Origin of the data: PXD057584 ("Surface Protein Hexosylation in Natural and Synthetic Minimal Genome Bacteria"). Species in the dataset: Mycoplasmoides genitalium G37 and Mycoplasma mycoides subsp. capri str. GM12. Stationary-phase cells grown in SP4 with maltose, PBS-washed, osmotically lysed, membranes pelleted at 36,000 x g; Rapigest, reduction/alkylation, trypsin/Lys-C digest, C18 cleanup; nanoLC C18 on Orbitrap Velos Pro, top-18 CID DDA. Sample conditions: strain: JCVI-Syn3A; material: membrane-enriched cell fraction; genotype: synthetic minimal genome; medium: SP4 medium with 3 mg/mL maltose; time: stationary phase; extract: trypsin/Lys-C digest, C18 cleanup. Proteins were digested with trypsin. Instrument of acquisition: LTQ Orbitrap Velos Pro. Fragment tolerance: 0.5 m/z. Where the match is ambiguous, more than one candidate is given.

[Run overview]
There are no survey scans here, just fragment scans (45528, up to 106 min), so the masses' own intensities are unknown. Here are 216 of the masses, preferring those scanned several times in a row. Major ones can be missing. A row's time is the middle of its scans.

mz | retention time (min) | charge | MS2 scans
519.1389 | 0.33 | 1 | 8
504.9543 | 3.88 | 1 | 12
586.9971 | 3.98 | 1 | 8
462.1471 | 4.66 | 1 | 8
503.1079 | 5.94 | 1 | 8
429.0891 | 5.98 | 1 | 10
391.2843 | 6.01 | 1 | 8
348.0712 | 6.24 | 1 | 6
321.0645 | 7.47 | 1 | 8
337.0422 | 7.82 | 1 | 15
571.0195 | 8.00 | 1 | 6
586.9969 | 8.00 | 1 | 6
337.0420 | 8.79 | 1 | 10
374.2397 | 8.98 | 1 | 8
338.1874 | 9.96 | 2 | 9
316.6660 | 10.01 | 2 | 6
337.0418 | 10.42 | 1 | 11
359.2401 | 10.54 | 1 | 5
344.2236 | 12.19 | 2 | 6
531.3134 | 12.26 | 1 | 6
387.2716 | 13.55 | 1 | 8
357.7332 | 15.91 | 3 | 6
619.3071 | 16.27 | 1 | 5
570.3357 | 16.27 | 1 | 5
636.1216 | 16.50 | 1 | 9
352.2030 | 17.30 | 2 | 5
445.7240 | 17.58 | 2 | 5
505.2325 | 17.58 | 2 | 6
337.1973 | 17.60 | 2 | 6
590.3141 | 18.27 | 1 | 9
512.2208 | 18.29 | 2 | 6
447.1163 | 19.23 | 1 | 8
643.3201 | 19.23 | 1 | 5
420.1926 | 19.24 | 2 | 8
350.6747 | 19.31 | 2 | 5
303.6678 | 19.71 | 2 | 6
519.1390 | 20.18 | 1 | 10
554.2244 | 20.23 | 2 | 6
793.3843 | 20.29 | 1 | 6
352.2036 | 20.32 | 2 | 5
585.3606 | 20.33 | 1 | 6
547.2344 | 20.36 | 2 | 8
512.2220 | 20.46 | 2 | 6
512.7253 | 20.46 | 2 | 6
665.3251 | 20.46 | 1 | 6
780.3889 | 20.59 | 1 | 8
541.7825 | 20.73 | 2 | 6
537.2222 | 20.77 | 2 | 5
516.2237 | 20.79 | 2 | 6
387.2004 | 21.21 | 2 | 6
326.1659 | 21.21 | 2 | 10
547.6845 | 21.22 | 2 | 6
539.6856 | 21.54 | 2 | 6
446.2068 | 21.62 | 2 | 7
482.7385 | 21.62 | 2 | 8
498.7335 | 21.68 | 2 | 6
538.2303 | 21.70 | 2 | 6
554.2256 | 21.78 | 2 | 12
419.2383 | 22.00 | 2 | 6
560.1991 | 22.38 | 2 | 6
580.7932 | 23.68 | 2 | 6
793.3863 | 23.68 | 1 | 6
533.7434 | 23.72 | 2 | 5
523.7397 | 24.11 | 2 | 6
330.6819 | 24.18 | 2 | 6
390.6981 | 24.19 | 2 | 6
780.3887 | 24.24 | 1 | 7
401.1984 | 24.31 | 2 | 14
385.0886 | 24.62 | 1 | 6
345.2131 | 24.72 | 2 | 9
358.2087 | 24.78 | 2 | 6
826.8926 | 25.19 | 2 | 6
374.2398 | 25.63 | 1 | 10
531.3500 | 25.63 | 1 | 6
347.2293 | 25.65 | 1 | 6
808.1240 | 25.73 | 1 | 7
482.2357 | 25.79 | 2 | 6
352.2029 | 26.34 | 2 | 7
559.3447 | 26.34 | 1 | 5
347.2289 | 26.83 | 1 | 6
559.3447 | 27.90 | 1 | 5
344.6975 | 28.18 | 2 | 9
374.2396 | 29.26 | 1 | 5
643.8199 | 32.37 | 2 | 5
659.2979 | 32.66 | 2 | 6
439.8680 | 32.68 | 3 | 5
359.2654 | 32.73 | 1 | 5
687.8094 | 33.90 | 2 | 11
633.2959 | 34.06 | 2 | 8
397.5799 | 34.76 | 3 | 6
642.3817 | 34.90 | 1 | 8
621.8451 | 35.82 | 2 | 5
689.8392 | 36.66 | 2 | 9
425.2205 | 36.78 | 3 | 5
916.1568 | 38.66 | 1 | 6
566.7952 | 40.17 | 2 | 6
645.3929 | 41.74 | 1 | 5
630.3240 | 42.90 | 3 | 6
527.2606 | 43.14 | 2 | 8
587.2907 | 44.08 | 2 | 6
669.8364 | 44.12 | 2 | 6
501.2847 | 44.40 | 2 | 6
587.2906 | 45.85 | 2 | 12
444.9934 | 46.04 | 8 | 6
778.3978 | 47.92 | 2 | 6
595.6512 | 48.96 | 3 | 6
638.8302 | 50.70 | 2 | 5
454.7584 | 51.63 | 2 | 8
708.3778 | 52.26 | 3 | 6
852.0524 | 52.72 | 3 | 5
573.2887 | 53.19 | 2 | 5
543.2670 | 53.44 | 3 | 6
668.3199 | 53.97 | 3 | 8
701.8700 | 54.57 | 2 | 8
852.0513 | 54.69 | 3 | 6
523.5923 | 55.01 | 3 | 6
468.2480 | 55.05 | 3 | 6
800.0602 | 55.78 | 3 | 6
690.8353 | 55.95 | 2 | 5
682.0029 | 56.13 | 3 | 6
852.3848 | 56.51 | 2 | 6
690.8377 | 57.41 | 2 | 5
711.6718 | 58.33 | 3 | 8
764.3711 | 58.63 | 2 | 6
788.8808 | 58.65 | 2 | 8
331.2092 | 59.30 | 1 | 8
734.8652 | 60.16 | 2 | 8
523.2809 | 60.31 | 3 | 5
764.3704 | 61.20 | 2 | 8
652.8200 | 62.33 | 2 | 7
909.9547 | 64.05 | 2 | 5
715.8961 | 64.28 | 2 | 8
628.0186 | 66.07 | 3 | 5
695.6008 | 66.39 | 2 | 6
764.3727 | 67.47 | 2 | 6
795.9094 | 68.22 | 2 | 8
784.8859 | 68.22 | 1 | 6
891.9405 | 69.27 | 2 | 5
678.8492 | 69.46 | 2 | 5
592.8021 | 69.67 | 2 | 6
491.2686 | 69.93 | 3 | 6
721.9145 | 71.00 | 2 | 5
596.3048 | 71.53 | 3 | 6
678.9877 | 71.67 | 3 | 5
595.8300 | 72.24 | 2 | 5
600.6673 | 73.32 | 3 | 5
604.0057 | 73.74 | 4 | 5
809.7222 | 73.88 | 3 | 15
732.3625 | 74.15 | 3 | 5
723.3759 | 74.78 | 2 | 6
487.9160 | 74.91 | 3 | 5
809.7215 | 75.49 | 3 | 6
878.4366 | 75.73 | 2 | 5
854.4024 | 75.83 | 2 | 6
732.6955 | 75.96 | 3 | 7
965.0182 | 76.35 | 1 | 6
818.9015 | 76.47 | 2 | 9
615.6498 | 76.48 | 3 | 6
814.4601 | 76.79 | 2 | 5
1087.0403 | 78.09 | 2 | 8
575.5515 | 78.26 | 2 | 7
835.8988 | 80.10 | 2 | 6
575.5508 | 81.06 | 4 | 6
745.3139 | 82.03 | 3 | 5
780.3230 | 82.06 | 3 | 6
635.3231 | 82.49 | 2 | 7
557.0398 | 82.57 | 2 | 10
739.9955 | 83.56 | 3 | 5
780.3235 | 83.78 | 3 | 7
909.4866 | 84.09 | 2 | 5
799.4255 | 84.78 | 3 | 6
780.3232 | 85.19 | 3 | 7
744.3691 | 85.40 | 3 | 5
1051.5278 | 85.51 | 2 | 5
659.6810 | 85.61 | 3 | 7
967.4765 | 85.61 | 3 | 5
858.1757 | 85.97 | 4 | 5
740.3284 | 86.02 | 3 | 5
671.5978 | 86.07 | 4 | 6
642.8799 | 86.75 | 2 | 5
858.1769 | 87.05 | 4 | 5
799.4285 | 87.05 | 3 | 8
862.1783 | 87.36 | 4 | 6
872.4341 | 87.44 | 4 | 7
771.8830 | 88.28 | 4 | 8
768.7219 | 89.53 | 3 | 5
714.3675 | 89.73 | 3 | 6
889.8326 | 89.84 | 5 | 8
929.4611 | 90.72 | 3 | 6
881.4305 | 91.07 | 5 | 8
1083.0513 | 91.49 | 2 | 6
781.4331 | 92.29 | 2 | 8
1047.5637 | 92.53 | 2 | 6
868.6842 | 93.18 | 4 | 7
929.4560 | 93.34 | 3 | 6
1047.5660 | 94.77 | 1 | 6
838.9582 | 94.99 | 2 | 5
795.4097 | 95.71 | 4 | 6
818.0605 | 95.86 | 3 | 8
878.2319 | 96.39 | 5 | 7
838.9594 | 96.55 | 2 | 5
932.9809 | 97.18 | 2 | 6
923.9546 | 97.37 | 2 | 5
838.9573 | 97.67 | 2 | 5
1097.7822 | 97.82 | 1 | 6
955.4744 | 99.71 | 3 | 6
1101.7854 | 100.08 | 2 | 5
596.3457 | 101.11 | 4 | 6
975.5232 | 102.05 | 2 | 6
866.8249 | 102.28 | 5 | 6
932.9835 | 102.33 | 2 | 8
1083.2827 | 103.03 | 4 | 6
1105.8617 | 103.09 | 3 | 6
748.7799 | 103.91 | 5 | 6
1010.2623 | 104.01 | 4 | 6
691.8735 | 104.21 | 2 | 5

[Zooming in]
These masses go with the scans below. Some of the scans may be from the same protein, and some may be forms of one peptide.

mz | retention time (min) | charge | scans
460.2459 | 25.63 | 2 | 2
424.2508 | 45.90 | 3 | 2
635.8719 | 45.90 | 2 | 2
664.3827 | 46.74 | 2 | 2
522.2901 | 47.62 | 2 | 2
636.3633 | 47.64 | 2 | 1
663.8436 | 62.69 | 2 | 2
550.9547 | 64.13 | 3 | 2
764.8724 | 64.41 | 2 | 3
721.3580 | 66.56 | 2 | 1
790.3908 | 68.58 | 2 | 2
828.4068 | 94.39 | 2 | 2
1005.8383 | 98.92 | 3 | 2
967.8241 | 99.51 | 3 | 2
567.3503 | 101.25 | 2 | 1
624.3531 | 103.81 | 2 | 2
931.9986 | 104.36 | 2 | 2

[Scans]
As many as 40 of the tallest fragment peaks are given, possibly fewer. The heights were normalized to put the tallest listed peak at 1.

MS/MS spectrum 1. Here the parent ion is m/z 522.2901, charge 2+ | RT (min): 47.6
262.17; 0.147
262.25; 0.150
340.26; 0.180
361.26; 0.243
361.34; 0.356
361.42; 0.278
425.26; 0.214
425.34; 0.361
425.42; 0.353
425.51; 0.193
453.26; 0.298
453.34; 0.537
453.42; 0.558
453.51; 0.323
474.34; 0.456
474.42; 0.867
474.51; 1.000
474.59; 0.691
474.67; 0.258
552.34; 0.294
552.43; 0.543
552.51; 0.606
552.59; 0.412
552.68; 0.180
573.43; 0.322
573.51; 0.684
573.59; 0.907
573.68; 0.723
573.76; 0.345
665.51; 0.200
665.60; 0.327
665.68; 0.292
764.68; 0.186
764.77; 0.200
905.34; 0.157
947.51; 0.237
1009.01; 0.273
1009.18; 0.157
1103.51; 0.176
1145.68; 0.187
Assigned peaks:
y2 +DK	262.25
y3 +V	361.34
y4 +I	474.51
y5 +V	573.59
b3-H2O	340.26
b4-H2O	453.42
b5-H2O	552.51
b6-H2O	665.60
b7-H2O	764.77
ID: ENNLVIVDK (prob. 90%)
Source protein: Large ribosomal subunit protein uL4 (rplD, P61065, Mycoplasma mycoides)

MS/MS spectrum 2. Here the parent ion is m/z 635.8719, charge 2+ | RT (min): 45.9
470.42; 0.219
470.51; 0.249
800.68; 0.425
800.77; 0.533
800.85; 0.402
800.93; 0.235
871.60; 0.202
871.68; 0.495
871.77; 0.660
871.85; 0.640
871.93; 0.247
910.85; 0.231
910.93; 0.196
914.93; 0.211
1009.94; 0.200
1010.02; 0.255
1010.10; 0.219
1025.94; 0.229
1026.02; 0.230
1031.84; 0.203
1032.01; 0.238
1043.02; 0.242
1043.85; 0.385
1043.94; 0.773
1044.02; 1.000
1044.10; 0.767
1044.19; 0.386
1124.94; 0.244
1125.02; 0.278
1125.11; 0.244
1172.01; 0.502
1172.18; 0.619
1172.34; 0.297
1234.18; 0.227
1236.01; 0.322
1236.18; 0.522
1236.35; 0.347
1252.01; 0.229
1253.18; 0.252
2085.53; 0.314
Assigned peaks:
y7	800.77
y8 +N	914.93
y9 +E	1044.02
y10 +K	1172.01
b8	910.85
b9 +V	1010.02
b10 +D	1125.02
y9-H2O	1026.02
ID: VKENNLVIVDK (prob. 90%)
Source protein: Large ribosomal subunit protein uL4 (rplD, P61065, Mycoplasma mycoides)

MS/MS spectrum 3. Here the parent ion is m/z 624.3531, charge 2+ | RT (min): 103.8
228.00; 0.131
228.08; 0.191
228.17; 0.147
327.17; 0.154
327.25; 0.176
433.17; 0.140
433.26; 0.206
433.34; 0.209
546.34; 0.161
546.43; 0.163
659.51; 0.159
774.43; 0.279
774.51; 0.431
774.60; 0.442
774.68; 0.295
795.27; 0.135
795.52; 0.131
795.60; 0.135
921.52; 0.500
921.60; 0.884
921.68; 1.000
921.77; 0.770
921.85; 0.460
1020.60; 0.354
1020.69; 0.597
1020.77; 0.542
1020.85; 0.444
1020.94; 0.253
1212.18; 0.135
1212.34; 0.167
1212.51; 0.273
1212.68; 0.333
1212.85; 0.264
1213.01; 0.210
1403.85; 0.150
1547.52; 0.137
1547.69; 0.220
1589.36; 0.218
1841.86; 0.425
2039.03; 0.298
Assigned peaks:
y4	433.34
y5 +L	546.43
y6 +L	659.51
y7 +D	774.60
y8 +F	921.68
y9 +V	1020.69
b2 +LN	228.08
b3 +V	327.25
ID: LNVFDLLNATK (prob. 90%)
Source protein: Large ribosomal subunit protein uL4 (rplD, P61065, Mycoplasma mycoides)

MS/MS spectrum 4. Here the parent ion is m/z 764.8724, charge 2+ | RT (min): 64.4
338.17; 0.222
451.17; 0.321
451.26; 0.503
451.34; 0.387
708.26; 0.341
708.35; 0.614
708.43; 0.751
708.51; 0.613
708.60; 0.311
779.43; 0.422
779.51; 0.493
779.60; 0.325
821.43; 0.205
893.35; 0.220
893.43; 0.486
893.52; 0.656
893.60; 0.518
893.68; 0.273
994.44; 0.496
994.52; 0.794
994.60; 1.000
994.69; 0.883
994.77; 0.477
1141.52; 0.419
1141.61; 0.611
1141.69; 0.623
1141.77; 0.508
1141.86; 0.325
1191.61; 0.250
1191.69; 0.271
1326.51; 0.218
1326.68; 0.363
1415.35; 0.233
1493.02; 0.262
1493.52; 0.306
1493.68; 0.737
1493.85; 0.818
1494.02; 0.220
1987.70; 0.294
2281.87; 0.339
Assigned peaks:
y2 +YR	338.17
y3 +I	451.26
y6 +GSI	708.43
y7 +A	779.51
y8 +N	893.52
y9 +T	994.60
y10 +F	1141.69
y12 +GQ	1326.68
b8	821.43
b12	1191.69
ID: SDGQFTNAGSIIYR (prob. 99%)
Source protein: Large ribosomal subunit protein bL27 (rpmA, Q6MT50, Mycoplasma mycoides)

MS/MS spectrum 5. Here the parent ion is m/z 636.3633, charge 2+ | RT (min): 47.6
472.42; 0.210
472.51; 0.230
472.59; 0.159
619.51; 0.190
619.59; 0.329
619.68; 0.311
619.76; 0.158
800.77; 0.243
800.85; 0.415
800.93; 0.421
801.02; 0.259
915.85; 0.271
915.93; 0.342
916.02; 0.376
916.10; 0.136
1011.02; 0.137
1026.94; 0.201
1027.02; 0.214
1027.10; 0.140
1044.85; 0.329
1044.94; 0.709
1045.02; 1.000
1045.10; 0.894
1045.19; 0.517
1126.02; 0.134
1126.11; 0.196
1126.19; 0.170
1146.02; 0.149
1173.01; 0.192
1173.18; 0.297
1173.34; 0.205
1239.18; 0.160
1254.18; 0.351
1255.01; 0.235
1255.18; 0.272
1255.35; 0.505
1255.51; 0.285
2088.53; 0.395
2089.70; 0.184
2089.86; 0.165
Assigned peaks:
y7	800.93
y8 +N[Deamidated]	915.93
y9 +E	1045.02
y10 +K	1173.01
b4	472.51
b9	1011.02
b10 +D	1126.11
y9-H2O	1026.94
ID: VKEN[Deamidated]NLVIVDK (prob. 55%); VKENN[Deamidated]LVIVDK (prob. 5%)
These differ only in where the modification sits.
Source protein: Large ribosomal subunit protein uL4 (rplD, P61065, Mycoplasma mycoides), if the peptide is right

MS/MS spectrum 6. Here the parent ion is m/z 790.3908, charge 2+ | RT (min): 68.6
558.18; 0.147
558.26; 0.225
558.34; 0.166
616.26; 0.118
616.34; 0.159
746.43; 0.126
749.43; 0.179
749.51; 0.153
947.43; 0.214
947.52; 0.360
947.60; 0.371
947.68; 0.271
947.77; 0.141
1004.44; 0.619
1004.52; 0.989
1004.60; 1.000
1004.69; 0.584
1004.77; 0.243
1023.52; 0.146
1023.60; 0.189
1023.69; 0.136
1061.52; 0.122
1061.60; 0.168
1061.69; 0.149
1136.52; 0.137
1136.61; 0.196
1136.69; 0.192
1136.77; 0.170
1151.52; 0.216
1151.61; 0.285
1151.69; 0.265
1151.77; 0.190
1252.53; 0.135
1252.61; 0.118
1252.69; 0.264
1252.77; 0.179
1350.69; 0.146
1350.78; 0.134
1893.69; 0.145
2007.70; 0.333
Assigned peaks: no ion series assigned
ID: none found

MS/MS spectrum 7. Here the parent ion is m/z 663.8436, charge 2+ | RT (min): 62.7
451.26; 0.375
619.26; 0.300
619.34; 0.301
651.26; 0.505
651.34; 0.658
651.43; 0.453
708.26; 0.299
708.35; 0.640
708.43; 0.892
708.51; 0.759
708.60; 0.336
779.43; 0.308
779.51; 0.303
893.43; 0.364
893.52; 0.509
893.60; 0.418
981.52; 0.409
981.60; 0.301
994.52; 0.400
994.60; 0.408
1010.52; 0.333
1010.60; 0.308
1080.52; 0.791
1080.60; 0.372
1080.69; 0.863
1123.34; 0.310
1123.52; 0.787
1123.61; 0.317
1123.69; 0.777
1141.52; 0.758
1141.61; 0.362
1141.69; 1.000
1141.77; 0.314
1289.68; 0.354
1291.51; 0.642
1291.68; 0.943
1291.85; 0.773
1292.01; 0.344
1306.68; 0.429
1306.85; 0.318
Against scan 4, the neutral mass is about 202.06 Da lighter. The peaks in common include that scan's y3, y6, y7, y8, y9 and y10. Moved by the same mass: that scan's b8 to 619.34 (b6 here).
Assigned peaks:
y3 +IYR	451.26
y5 +SI	651.34
y6 +G	708.43
y7 +A	779.43
y8 +N	893.52
y9 +T	994.60
y10 +F	1141.69
b6	619.34
ID: GQFTNAGSIIYR (prob. 99%)
Source protein: Large ribosomal subunit protein bL27 (rpmA, Q6MT50, Mycoplasma mycoides)

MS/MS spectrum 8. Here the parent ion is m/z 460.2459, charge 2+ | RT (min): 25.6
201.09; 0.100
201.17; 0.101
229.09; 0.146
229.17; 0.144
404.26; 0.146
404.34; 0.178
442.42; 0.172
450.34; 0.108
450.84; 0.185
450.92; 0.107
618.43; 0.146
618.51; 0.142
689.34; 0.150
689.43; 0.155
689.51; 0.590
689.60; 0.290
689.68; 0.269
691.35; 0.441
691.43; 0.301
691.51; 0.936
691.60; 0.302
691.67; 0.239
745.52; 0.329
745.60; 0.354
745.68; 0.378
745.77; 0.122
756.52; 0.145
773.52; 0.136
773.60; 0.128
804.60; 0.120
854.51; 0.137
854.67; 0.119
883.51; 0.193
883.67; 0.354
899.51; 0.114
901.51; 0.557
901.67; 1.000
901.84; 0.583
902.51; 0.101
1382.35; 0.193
Assigned peaks:
y4	404.34
y7 +NNI	745.68
b8	773.52
y2-NH3	229.09
b8-NH3	756.52
ID: SSNNITGVK (prob. 55%)
Source protein: Large ribosomal subunit protein uL4 (rplD, P61065, Mycoplasma mycoides), if the peptide is right

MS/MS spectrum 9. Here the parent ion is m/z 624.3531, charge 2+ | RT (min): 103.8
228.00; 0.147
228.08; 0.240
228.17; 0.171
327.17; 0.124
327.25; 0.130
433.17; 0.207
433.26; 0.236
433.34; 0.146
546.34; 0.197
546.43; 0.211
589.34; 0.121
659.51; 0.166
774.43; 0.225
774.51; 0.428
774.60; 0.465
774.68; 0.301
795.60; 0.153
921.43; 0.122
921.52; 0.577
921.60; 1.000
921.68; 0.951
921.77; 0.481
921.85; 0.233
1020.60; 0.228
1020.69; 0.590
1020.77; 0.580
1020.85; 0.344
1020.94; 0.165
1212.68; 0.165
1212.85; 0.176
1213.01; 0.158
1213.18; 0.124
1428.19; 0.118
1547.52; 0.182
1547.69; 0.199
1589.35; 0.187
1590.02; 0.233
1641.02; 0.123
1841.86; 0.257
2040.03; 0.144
Same precursor as scan 3 and at about the same time. Recurring here: that scan's b2, b3, y4, y5, y6, y7, y8 and y9.
Assigned peaks:
y4	433.26
y5 +L	546.43
y6 +L	659.51
y7 +D	774.60
y8 +F	921.60
y9 +V	1020.69
b2 +LN	228.08
b3 +V	327.25
b5 +FD	589.34
ID: LNVFDLLNATK (prob. 90%)
Source protein: Large ribosomal subunit protein uL4 (rplD, P61065, Mycoplasma mycoides)

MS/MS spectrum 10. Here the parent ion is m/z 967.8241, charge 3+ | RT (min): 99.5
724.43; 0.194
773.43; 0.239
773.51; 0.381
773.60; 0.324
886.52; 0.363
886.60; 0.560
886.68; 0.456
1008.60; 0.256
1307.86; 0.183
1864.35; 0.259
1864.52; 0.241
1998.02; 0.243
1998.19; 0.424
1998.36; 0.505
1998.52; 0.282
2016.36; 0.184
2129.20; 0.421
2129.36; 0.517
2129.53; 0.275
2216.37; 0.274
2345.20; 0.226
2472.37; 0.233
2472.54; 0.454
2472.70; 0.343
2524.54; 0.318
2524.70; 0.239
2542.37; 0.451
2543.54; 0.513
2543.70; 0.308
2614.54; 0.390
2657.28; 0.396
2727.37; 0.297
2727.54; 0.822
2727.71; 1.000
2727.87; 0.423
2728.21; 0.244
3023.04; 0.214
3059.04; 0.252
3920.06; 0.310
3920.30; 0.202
Assigned peaks:
y7	773.51
y8 +I	886.60
y22	2524.54
b17	2016.36
b17(2+)	1008.60
b18 +I	2129.36
b19 +S	2216.37
b21 +QQ	2472.54
b22 +A	2543.70
b23 +A	2614.54
b23(2+)	1307.86
b24 +L	2727.71
b17-H2O	1998.19
ID: DYVWGIEPHQQAIYDTVISQQAALR (prob. 25%)
Source protein: Large ribosomal subunit protein uL4 (rplD, P61065, Mycoplasma mycoides), if the peptide is right

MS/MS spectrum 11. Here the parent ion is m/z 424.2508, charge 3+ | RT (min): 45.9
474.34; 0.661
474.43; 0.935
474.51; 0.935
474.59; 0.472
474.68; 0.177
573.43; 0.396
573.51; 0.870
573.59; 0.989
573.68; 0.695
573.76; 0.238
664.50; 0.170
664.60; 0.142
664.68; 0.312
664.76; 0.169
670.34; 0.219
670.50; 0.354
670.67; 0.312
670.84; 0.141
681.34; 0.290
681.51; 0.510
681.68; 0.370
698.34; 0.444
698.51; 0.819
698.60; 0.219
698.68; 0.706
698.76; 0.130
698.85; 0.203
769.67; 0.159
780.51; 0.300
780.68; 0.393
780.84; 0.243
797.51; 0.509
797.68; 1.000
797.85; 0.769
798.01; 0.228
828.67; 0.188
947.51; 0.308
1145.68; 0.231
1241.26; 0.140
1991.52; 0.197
Assigned peaks:
y4	474.43
y5 +V	573.59
b6	698.51
b7 +V	797.68
a7	769.67
ID: VKENNLVIVDK (prob. 60%)
Source protein: Large ribosomal subunit protein uL4 (rplD, P61065, Mycoplasma mycoides), if the peptide is right

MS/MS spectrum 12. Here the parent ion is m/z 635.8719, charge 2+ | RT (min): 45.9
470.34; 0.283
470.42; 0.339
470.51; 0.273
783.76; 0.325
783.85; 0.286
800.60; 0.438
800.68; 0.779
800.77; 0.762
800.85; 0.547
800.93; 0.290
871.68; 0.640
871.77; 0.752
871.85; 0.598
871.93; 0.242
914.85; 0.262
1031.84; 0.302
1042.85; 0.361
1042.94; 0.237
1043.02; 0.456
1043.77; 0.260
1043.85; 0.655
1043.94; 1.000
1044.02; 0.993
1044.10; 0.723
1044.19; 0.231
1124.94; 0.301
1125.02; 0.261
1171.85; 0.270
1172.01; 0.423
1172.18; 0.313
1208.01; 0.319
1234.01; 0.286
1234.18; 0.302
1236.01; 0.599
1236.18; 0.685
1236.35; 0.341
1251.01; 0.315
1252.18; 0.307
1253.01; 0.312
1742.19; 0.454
The same precursor as scan 2 and at about the same time. Shared peaks include scan 2's b10, y7, y8, y9 and y10.
Assigned peaks:
y7	800.68
y8 +N	914.85
y9 +E	1043.94
y10 +K	1172.01
b10	1124.94
y7-NH3	783.85
ID: VKENNLVIVDK (prob. 90%)
Source protein: Large ribosomal subunit protein uL4 (rplD, P61065, Mycoplasma mycoides)

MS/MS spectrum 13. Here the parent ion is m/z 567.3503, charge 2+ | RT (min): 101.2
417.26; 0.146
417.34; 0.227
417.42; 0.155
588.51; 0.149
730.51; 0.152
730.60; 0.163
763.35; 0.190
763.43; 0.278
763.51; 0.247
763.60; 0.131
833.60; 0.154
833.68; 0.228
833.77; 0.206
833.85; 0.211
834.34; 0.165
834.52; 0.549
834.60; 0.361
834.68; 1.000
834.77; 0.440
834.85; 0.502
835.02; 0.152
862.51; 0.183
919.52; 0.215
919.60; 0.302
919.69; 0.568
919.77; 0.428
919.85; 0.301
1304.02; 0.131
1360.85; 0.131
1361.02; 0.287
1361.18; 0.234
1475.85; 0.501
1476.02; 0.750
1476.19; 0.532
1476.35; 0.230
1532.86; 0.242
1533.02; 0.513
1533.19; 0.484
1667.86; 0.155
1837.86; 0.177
Assigned peaks:
y6	588.51
y9 +FAL	919.69
b7	730.60
ID: TLFALIAGTVK (prob. 35%)
Source protein: Large ribosomal subunit protein bL27 (rpmA, Q6MT50, Mycoplasma mycoides), if the peptide is right

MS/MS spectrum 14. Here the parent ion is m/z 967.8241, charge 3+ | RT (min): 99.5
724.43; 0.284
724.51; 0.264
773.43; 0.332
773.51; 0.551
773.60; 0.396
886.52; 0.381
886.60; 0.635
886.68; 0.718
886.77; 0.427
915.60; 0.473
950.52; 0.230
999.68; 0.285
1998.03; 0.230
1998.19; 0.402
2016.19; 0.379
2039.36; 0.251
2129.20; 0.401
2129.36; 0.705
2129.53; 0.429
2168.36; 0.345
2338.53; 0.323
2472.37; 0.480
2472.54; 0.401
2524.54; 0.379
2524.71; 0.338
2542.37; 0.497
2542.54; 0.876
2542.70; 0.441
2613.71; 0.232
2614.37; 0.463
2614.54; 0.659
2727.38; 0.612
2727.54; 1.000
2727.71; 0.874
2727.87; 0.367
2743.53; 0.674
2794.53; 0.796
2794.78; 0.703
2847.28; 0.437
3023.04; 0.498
Assigned peaks: no ion series assigned
ID: unknown

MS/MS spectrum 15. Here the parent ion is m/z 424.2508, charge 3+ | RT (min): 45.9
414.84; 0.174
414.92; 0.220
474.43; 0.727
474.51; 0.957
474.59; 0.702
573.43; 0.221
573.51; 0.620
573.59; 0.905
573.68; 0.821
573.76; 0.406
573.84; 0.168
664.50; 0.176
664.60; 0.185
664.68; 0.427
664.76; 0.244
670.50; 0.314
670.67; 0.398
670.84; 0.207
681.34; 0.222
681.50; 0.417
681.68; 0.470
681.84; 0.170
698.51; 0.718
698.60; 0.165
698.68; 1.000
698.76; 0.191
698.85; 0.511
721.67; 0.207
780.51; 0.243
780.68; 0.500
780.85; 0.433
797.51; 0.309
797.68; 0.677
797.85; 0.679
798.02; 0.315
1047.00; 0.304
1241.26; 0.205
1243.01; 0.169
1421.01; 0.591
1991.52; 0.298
Assigned peaks:
y4	474.51
y5 +V	573.59
b6	698.68
b7 +V	797.85
ID: VKENNLVIVDK (prob. 60%)
Source protein: Large ribosomal subunit protein uL4 (rplD, P61065, Mycoplasma mycoides), if the peptide is right

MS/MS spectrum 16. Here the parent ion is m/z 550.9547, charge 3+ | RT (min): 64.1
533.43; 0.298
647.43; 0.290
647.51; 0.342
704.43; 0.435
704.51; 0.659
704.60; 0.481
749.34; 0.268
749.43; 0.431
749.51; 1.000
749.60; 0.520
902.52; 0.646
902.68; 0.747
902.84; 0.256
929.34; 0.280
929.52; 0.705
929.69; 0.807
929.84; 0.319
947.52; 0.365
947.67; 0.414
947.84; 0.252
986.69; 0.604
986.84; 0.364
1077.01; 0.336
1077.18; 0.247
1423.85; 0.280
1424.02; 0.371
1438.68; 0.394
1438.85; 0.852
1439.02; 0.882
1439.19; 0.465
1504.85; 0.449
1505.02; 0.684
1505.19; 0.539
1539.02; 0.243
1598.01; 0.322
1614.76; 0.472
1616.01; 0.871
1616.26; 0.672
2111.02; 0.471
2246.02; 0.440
Assigned peaks:
y6	749.51
y8 +PT	947.67
b7	647.51
b8 +G	704.51
b10 +PT	902.68
b15	1505.02
ID: KGGGVTFGPTPDINYK (prob. 70%)
Source protein: Large ribosomal subunit protein uL4 (rplD, P61065, Mycoplasma mycoides), if the peptide is right

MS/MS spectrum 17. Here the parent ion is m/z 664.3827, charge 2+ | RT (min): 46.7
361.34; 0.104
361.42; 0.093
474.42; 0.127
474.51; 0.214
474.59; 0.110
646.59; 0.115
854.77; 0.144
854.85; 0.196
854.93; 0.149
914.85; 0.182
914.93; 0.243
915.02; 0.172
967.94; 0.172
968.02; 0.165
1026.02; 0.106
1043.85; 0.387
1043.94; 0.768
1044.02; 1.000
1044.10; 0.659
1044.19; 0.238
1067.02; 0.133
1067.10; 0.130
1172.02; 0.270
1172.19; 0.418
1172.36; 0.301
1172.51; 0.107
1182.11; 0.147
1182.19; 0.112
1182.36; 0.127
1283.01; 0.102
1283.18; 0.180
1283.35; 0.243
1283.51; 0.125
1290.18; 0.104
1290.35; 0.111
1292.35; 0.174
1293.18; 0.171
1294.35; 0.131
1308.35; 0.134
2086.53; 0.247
Against scan 2, this peptide measures about 57.02 Da heavier. Shared peaks include scan 2's y8, y9 and y10. Moved by the same mass: that scan's b8 to 967.94, b9 to 1067.02, b10 to 1182.11.
Assigned peaks:
y3 +VDK	361.34
y4 +I	474.51
y8	914.93
y9 +E	1044.02
y10 +K	1172.02
b7	854.85
b8 +I	967.94
b9 +V	1067.02
b10 +D	1182.11
y9-H2O	1026.02
ID: [Carbamidomethyl]-VKENNLVIVDK (prob. 75%); VK[Carbamidomethyl]ENNLVIVDK (prob. 5%)
These differ only in where the modification sits.
Source protein: Large ribosomal subunit protein uL4 (rplD, P61065, Mycoplasma mycoides), if the peptide is right

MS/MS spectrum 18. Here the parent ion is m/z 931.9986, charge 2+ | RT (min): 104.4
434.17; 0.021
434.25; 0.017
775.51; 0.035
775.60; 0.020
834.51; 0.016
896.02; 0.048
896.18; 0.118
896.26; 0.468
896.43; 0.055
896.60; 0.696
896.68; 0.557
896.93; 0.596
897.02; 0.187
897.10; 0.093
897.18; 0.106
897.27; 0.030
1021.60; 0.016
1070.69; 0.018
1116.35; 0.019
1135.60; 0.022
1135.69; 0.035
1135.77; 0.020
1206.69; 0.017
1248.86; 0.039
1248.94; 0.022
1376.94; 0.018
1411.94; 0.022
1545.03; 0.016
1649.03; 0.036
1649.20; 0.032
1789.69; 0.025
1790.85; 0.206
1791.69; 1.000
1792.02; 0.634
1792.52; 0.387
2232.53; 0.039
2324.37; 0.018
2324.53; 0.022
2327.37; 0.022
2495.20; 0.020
Assigned peaks:
y4	434.17
y7 +DLL	775.51
y10 +NVF	1135.69
y11 +L	1248.86
y12 +Q	1376.94
y15 +SAN	1649.03
b10-H2O	1070.69
b13-H2O	1411.94
ID: TISANQLNVFDLLN[Deamidated]ATK (prob. 75%)
Source protein: Large ribosomal subunit protein uL4 (rplD, P61065, Mycoplasma mycoides), if the peptide is right

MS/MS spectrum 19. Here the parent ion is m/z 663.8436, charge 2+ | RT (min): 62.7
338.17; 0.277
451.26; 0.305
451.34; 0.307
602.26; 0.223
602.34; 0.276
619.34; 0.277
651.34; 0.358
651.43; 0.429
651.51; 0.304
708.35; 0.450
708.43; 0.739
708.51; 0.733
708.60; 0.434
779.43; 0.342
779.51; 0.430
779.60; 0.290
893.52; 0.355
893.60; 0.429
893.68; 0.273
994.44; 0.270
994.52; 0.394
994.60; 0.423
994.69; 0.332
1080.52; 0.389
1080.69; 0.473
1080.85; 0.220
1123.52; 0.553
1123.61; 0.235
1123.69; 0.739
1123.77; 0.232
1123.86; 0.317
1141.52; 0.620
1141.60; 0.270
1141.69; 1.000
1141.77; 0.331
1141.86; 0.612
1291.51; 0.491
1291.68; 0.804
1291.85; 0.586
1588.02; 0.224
Same precursor as scan 7 and at about the same time. Shared peaks include that scan's b6, y3, y5, y6, y7, y8, y9 and y10.
Assigned peaks:
y2 +YR	338.17
y3 +I	451.34
y5 +SI	651.43
y6 +G	708.43
y7 +A	779.51
y8 +N	893.60
y9 +T	994.60
y10 +F	1141.69
b6	619.34
y10-H2O	1123.61
b6-NH3	602.34
ID: GQFTNAGSIIYR (prob. 99%)
Source protein: Large ribosomal subunit protein bL27 (rpmA, Q6MT50, Mycoplasma mycoides)

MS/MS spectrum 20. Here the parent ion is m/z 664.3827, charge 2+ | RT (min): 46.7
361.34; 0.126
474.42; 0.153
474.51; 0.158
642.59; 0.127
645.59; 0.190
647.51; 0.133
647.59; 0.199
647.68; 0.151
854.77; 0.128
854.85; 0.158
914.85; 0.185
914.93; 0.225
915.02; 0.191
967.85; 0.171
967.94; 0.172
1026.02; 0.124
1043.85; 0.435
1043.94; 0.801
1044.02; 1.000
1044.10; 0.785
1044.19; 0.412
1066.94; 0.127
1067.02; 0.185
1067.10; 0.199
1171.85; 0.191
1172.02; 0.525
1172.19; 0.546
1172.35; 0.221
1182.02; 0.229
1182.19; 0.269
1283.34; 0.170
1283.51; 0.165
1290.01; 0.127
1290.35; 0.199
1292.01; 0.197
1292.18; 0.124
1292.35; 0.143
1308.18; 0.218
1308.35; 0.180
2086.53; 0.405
Assigned peaks:
y3 +VDK	361.34
y4 +I	474.51
y8	914.93
y9 +E	1044.02
y10 +K	1172.02
b5	642.59
b7 +LV	854.85
b8 +I	967.94
b9 +V	1067.10
b10 +D	1182.02
y9-H2O	1026.02
ID: [Carbamidomethyl]-VKENNLVIVDK (prob. 30%)
Source protein: Large ribosomal subunit protein uL4 (rplD, P61065, Mycoplasma mycoides), if the peptide is right

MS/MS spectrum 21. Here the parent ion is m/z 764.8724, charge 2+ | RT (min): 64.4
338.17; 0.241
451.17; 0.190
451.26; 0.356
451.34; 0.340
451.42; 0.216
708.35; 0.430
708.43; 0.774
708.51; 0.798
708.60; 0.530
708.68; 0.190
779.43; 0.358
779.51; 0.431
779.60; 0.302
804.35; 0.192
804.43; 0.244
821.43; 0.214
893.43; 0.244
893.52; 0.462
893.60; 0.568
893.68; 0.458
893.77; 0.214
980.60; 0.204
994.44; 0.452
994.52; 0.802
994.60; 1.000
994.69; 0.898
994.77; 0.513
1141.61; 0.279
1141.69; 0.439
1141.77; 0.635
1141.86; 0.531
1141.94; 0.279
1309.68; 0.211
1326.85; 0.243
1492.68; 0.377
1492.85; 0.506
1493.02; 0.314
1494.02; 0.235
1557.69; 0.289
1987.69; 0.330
The same precursor as scan 4 and at about the same time. Shared peaks include that scan's y2, y3, y6, y7, y8, y9, y10 and y12.
Assigned peaks:
y2 +YR	338.17
y3 +I	451.26
y6 +GSI	708.51
y7 +A	779.51
y8 +N	893.60
y9 +T	994.60
y10 +F	1141.77
y12 +GQ	1326.85
b8	821.43
y12-NH3	1309.68
b8-NH3	804.43
ID: SDGQFTNAGSIIYR (prob. 99%)
Source protein: Large ribosomal subunit protein bL27 (rpmA, Q6MT50, Mycoplasma mycoides)

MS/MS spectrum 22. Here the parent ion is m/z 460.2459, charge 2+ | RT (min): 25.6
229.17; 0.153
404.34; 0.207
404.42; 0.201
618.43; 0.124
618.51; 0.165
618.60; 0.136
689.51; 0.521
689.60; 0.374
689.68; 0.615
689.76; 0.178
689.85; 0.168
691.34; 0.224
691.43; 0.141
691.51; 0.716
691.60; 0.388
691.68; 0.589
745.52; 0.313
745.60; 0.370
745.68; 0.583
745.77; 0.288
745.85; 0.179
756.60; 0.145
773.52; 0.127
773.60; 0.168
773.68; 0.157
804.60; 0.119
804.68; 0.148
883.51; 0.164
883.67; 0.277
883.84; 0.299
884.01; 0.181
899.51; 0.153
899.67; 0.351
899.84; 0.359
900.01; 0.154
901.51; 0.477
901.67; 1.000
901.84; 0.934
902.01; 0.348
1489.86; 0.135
Assigned peaks:
y4	404.34
y7 +NNI	745.68
b8	773.60
b8-NH3	756.60
ID: SSNNITGVK (prob. 60%)
Source protein: Large ribosomal subunit protein uL4 (rplD, P61065, Mycoplasma mycoides), if the peptide is right

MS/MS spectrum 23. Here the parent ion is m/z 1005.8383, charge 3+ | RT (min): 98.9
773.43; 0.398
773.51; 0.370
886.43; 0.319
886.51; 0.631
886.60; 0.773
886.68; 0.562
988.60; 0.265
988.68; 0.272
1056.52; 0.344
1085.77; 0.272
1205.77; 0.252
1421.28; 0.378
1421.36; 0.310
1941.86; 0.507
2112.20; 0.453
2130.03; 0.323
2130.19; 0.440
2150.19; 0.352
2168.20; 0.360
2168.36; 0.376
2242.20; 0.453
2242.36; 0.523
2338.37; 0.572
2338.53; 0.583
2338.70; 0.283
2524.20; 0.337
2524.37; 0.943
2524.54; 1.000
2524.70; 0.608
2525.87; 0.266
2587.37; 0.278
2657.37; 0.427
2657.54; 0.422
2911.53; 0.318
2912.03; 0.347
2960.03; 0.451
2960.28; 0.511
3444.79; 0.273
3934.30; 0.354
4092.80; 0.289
Assigned peaks:
y7	773.43
y8 +I	886.60
y17	1941.86
y19 +EP	2168.36
y21 +GI	2338.53
y22 +W	2524.54
b18	2130.19
b23	2657.37
b25(2+) +AL	1421.28
b9-H2O or b18-H2O(2+)	1056.52
ID: NDYVWGIEPHQQAIYDTVISQQAALR (prob. 35%)
Source protein: Large ribosomal subunit protein uL4 (rplD, P61065, Mycoplasma mycoides), if the peptide is right

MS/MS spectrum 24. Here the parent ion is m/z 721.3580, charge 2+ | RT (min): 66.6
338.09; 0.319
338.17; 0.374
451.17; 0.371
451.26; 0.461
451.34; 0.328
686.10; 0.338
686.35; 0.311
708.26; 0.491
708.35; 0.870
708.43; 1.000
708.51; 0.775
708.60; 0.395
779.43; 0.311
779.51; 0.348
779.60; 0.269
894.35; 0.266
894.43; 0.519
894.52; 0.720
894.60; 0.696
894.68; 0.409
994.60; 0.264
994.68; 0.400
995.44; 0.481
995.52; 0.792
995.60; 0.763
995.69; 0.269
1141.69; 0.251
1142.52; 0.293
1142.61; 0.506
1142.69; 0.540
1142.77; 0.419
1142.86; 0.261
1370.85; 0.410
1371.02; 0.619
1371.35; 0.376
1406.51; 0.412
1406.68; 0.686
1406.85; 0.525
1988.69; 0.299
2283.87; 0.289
Compared with scan 4, the neutral mass is about 87.03 Da lighter. Shared peaks include that scan's y2, y3, y6, y7, y9 and y10.
Assigned peaks:
y2 +YR	338.17
y3 +I	451.26
y6 +GSI	708.43
y7 +A	779.51
y9 +TN	994.68
y10 +F	1141.69
ID: DGQFTNAGSIIYR (prob. 85%)
Source protein: Large ribosomal subunit protein bL27 (rpmA, Q6MT50, Mycoplasma mycoides)

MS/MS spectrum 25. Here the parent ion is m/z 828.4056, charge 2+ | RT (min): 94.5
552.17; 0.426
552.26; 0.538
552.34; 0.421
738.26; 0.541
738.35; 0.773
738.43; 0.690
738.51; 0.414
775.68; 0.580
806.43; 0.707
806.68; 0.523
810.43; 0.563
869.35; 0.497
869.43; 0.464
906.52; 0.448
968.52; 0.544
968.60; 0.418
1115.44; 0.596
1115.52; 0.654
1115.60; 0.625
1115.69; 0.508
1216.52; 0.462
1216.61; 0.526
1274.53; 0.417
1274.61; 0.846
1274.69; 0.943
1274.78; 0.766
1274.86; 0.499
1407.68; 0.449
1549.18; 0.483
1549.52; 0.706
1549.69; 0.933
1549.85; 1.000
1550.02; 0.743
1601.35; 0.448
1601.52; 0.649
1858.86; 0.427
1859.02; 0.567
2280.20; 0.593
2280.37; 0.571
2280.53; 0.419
Assigned peaks:
y5	552.26
y6 +W	738.35
y9 +DYV	1115.52
b11	1274.69
ID: EIALNDYVWGIEPH (prob. 40%)
Source protein: Large ribosomal subunit protein uL4 (rplD, P61065, Mycoplasma mycoides), if the peptide is right

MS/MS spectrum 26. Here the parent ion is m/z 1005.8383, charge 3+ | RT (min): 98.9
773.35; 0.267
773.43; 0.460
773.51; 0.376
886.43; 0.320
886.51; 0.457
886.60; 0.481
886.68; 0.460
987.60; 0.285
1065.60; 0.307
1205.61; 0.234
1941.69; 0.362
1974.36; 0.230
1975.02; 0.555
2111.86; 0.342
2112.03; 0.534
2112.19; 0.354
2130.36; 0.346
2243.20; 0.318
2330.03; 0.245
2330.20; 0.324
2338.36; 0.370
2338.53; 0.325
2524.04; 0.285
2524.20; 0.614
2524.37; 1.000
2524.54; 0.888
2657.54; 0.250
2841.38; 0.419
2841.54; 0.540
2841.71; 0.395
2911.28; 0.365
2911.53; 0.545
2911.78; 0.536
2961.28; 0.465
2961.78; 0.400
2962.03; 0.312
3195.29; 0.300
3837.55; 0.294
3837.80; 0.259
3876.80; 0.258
Assigned peaks: no ion series assigned
ID: no peptide assigned

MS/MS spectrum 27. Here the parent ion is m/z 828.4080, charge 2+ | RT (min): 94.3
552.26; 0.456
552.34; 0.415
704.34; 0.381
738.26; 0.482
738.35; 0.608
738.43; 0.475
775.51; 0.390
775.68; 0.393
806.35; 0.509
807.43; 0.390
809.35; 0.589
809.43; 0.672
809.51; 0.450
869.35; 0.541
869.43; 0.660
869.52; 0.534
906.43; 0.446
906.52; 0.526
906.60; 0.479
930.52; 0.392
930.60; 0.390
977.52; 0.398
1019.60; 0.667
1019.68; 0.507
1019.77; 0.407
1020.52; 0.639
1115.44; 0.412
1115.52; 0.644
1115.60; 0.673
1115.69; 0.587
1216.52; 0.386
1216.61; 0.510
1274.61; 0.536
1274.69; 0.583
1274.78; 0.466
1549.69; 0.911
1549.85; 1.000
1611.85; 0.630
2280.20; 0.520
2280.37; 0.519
Assigned peaks:
y5	552.26
y6 +W	738.35
y9 +DYV	1115.60
b11	1274.69
ID: EIALNDYVWGIEPH (prob. 40%)
Source protein: Large ribosomal subunit protein uL4 (rplD, P61065, Mycoplasma mycoides), if the peptide is right

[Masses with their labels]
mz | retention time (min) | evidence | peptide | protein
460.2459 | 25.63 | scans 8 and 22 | SSNNITGVK (uncertain) | rplD, if the peptide is right
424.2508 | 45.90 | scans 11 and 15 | VKENNLVIVDK (uncertain) | rplD, if the peptide is right
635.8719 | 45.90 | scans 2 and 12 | VKENNLVIVDK | rplD
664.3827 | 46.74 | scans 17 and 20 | [Carbamidomethyl]-VKENNLVIVDK (uncertain) | rplD, if the peptide is right
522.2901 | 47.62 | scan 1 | ENNLVIVDK | rplD
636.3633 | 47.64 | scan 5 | VKEN[Deamidated]NLVIVDK (uncertain) | rplD, if the peptide is right
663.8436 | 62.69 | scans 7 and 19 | GQFTNAGSIIYR | rpmA
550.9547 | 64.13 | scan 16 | KGGGVTFGPTPDINYK (uncertain) | rplD, if the peptide is right
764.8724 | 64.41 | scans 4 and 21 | SDGQFTNAGSIIYR | rpmA
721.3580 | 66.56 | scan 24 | DGQFTNAGSIIYR | rpmA
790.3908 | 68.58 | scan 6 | not assigned | -
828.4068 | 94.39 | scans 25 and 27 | EIALNDYVWGIEPH (only a guess) | rplD, if the peptide is right
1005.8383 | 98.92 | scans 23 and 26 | NDYVWGIEPHQQAIYDTVISQQAALR (only a guess) | rplD, if the peptide is right
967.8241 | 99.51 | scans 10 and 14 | DYVWGIEPHQQAIYDTVISQQAALR (only a guess) | rplD, if the peptide is right
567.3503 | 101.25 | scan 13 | TLFALIAGTVK (only a guess) | rpmA, if the peptide is right
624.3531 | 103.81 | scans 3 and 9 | LNVFDLLNATK | rplD
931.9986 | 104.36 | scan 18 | TISANQLNVFDLLN[Deamidated]ATK (uncertain) | rplD, if the peptide is right

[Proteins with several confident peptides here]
- Scans 1, 2, 3, 9 and 12: 3 peptides of Large ribosomal subunit protein uL4 (rplD, P61065, Mycoplasma mycoides). These scans cover residues 118-128 and 182-192 of its 208 residues. Scans 5, 8, 10, 11, 15, 16, 17, 18, 20, 22, 23, 25 and 27 may belong here too.
- Scans 4, 7, 19, 21 and 24: 3 peptides of Large ribosomal subunit protein bL27 (rpmA, Q6MT50, Mycoplasma mycoides). These scans cover residues 35-48 of its 93 residues. Scan 13 may belong here too.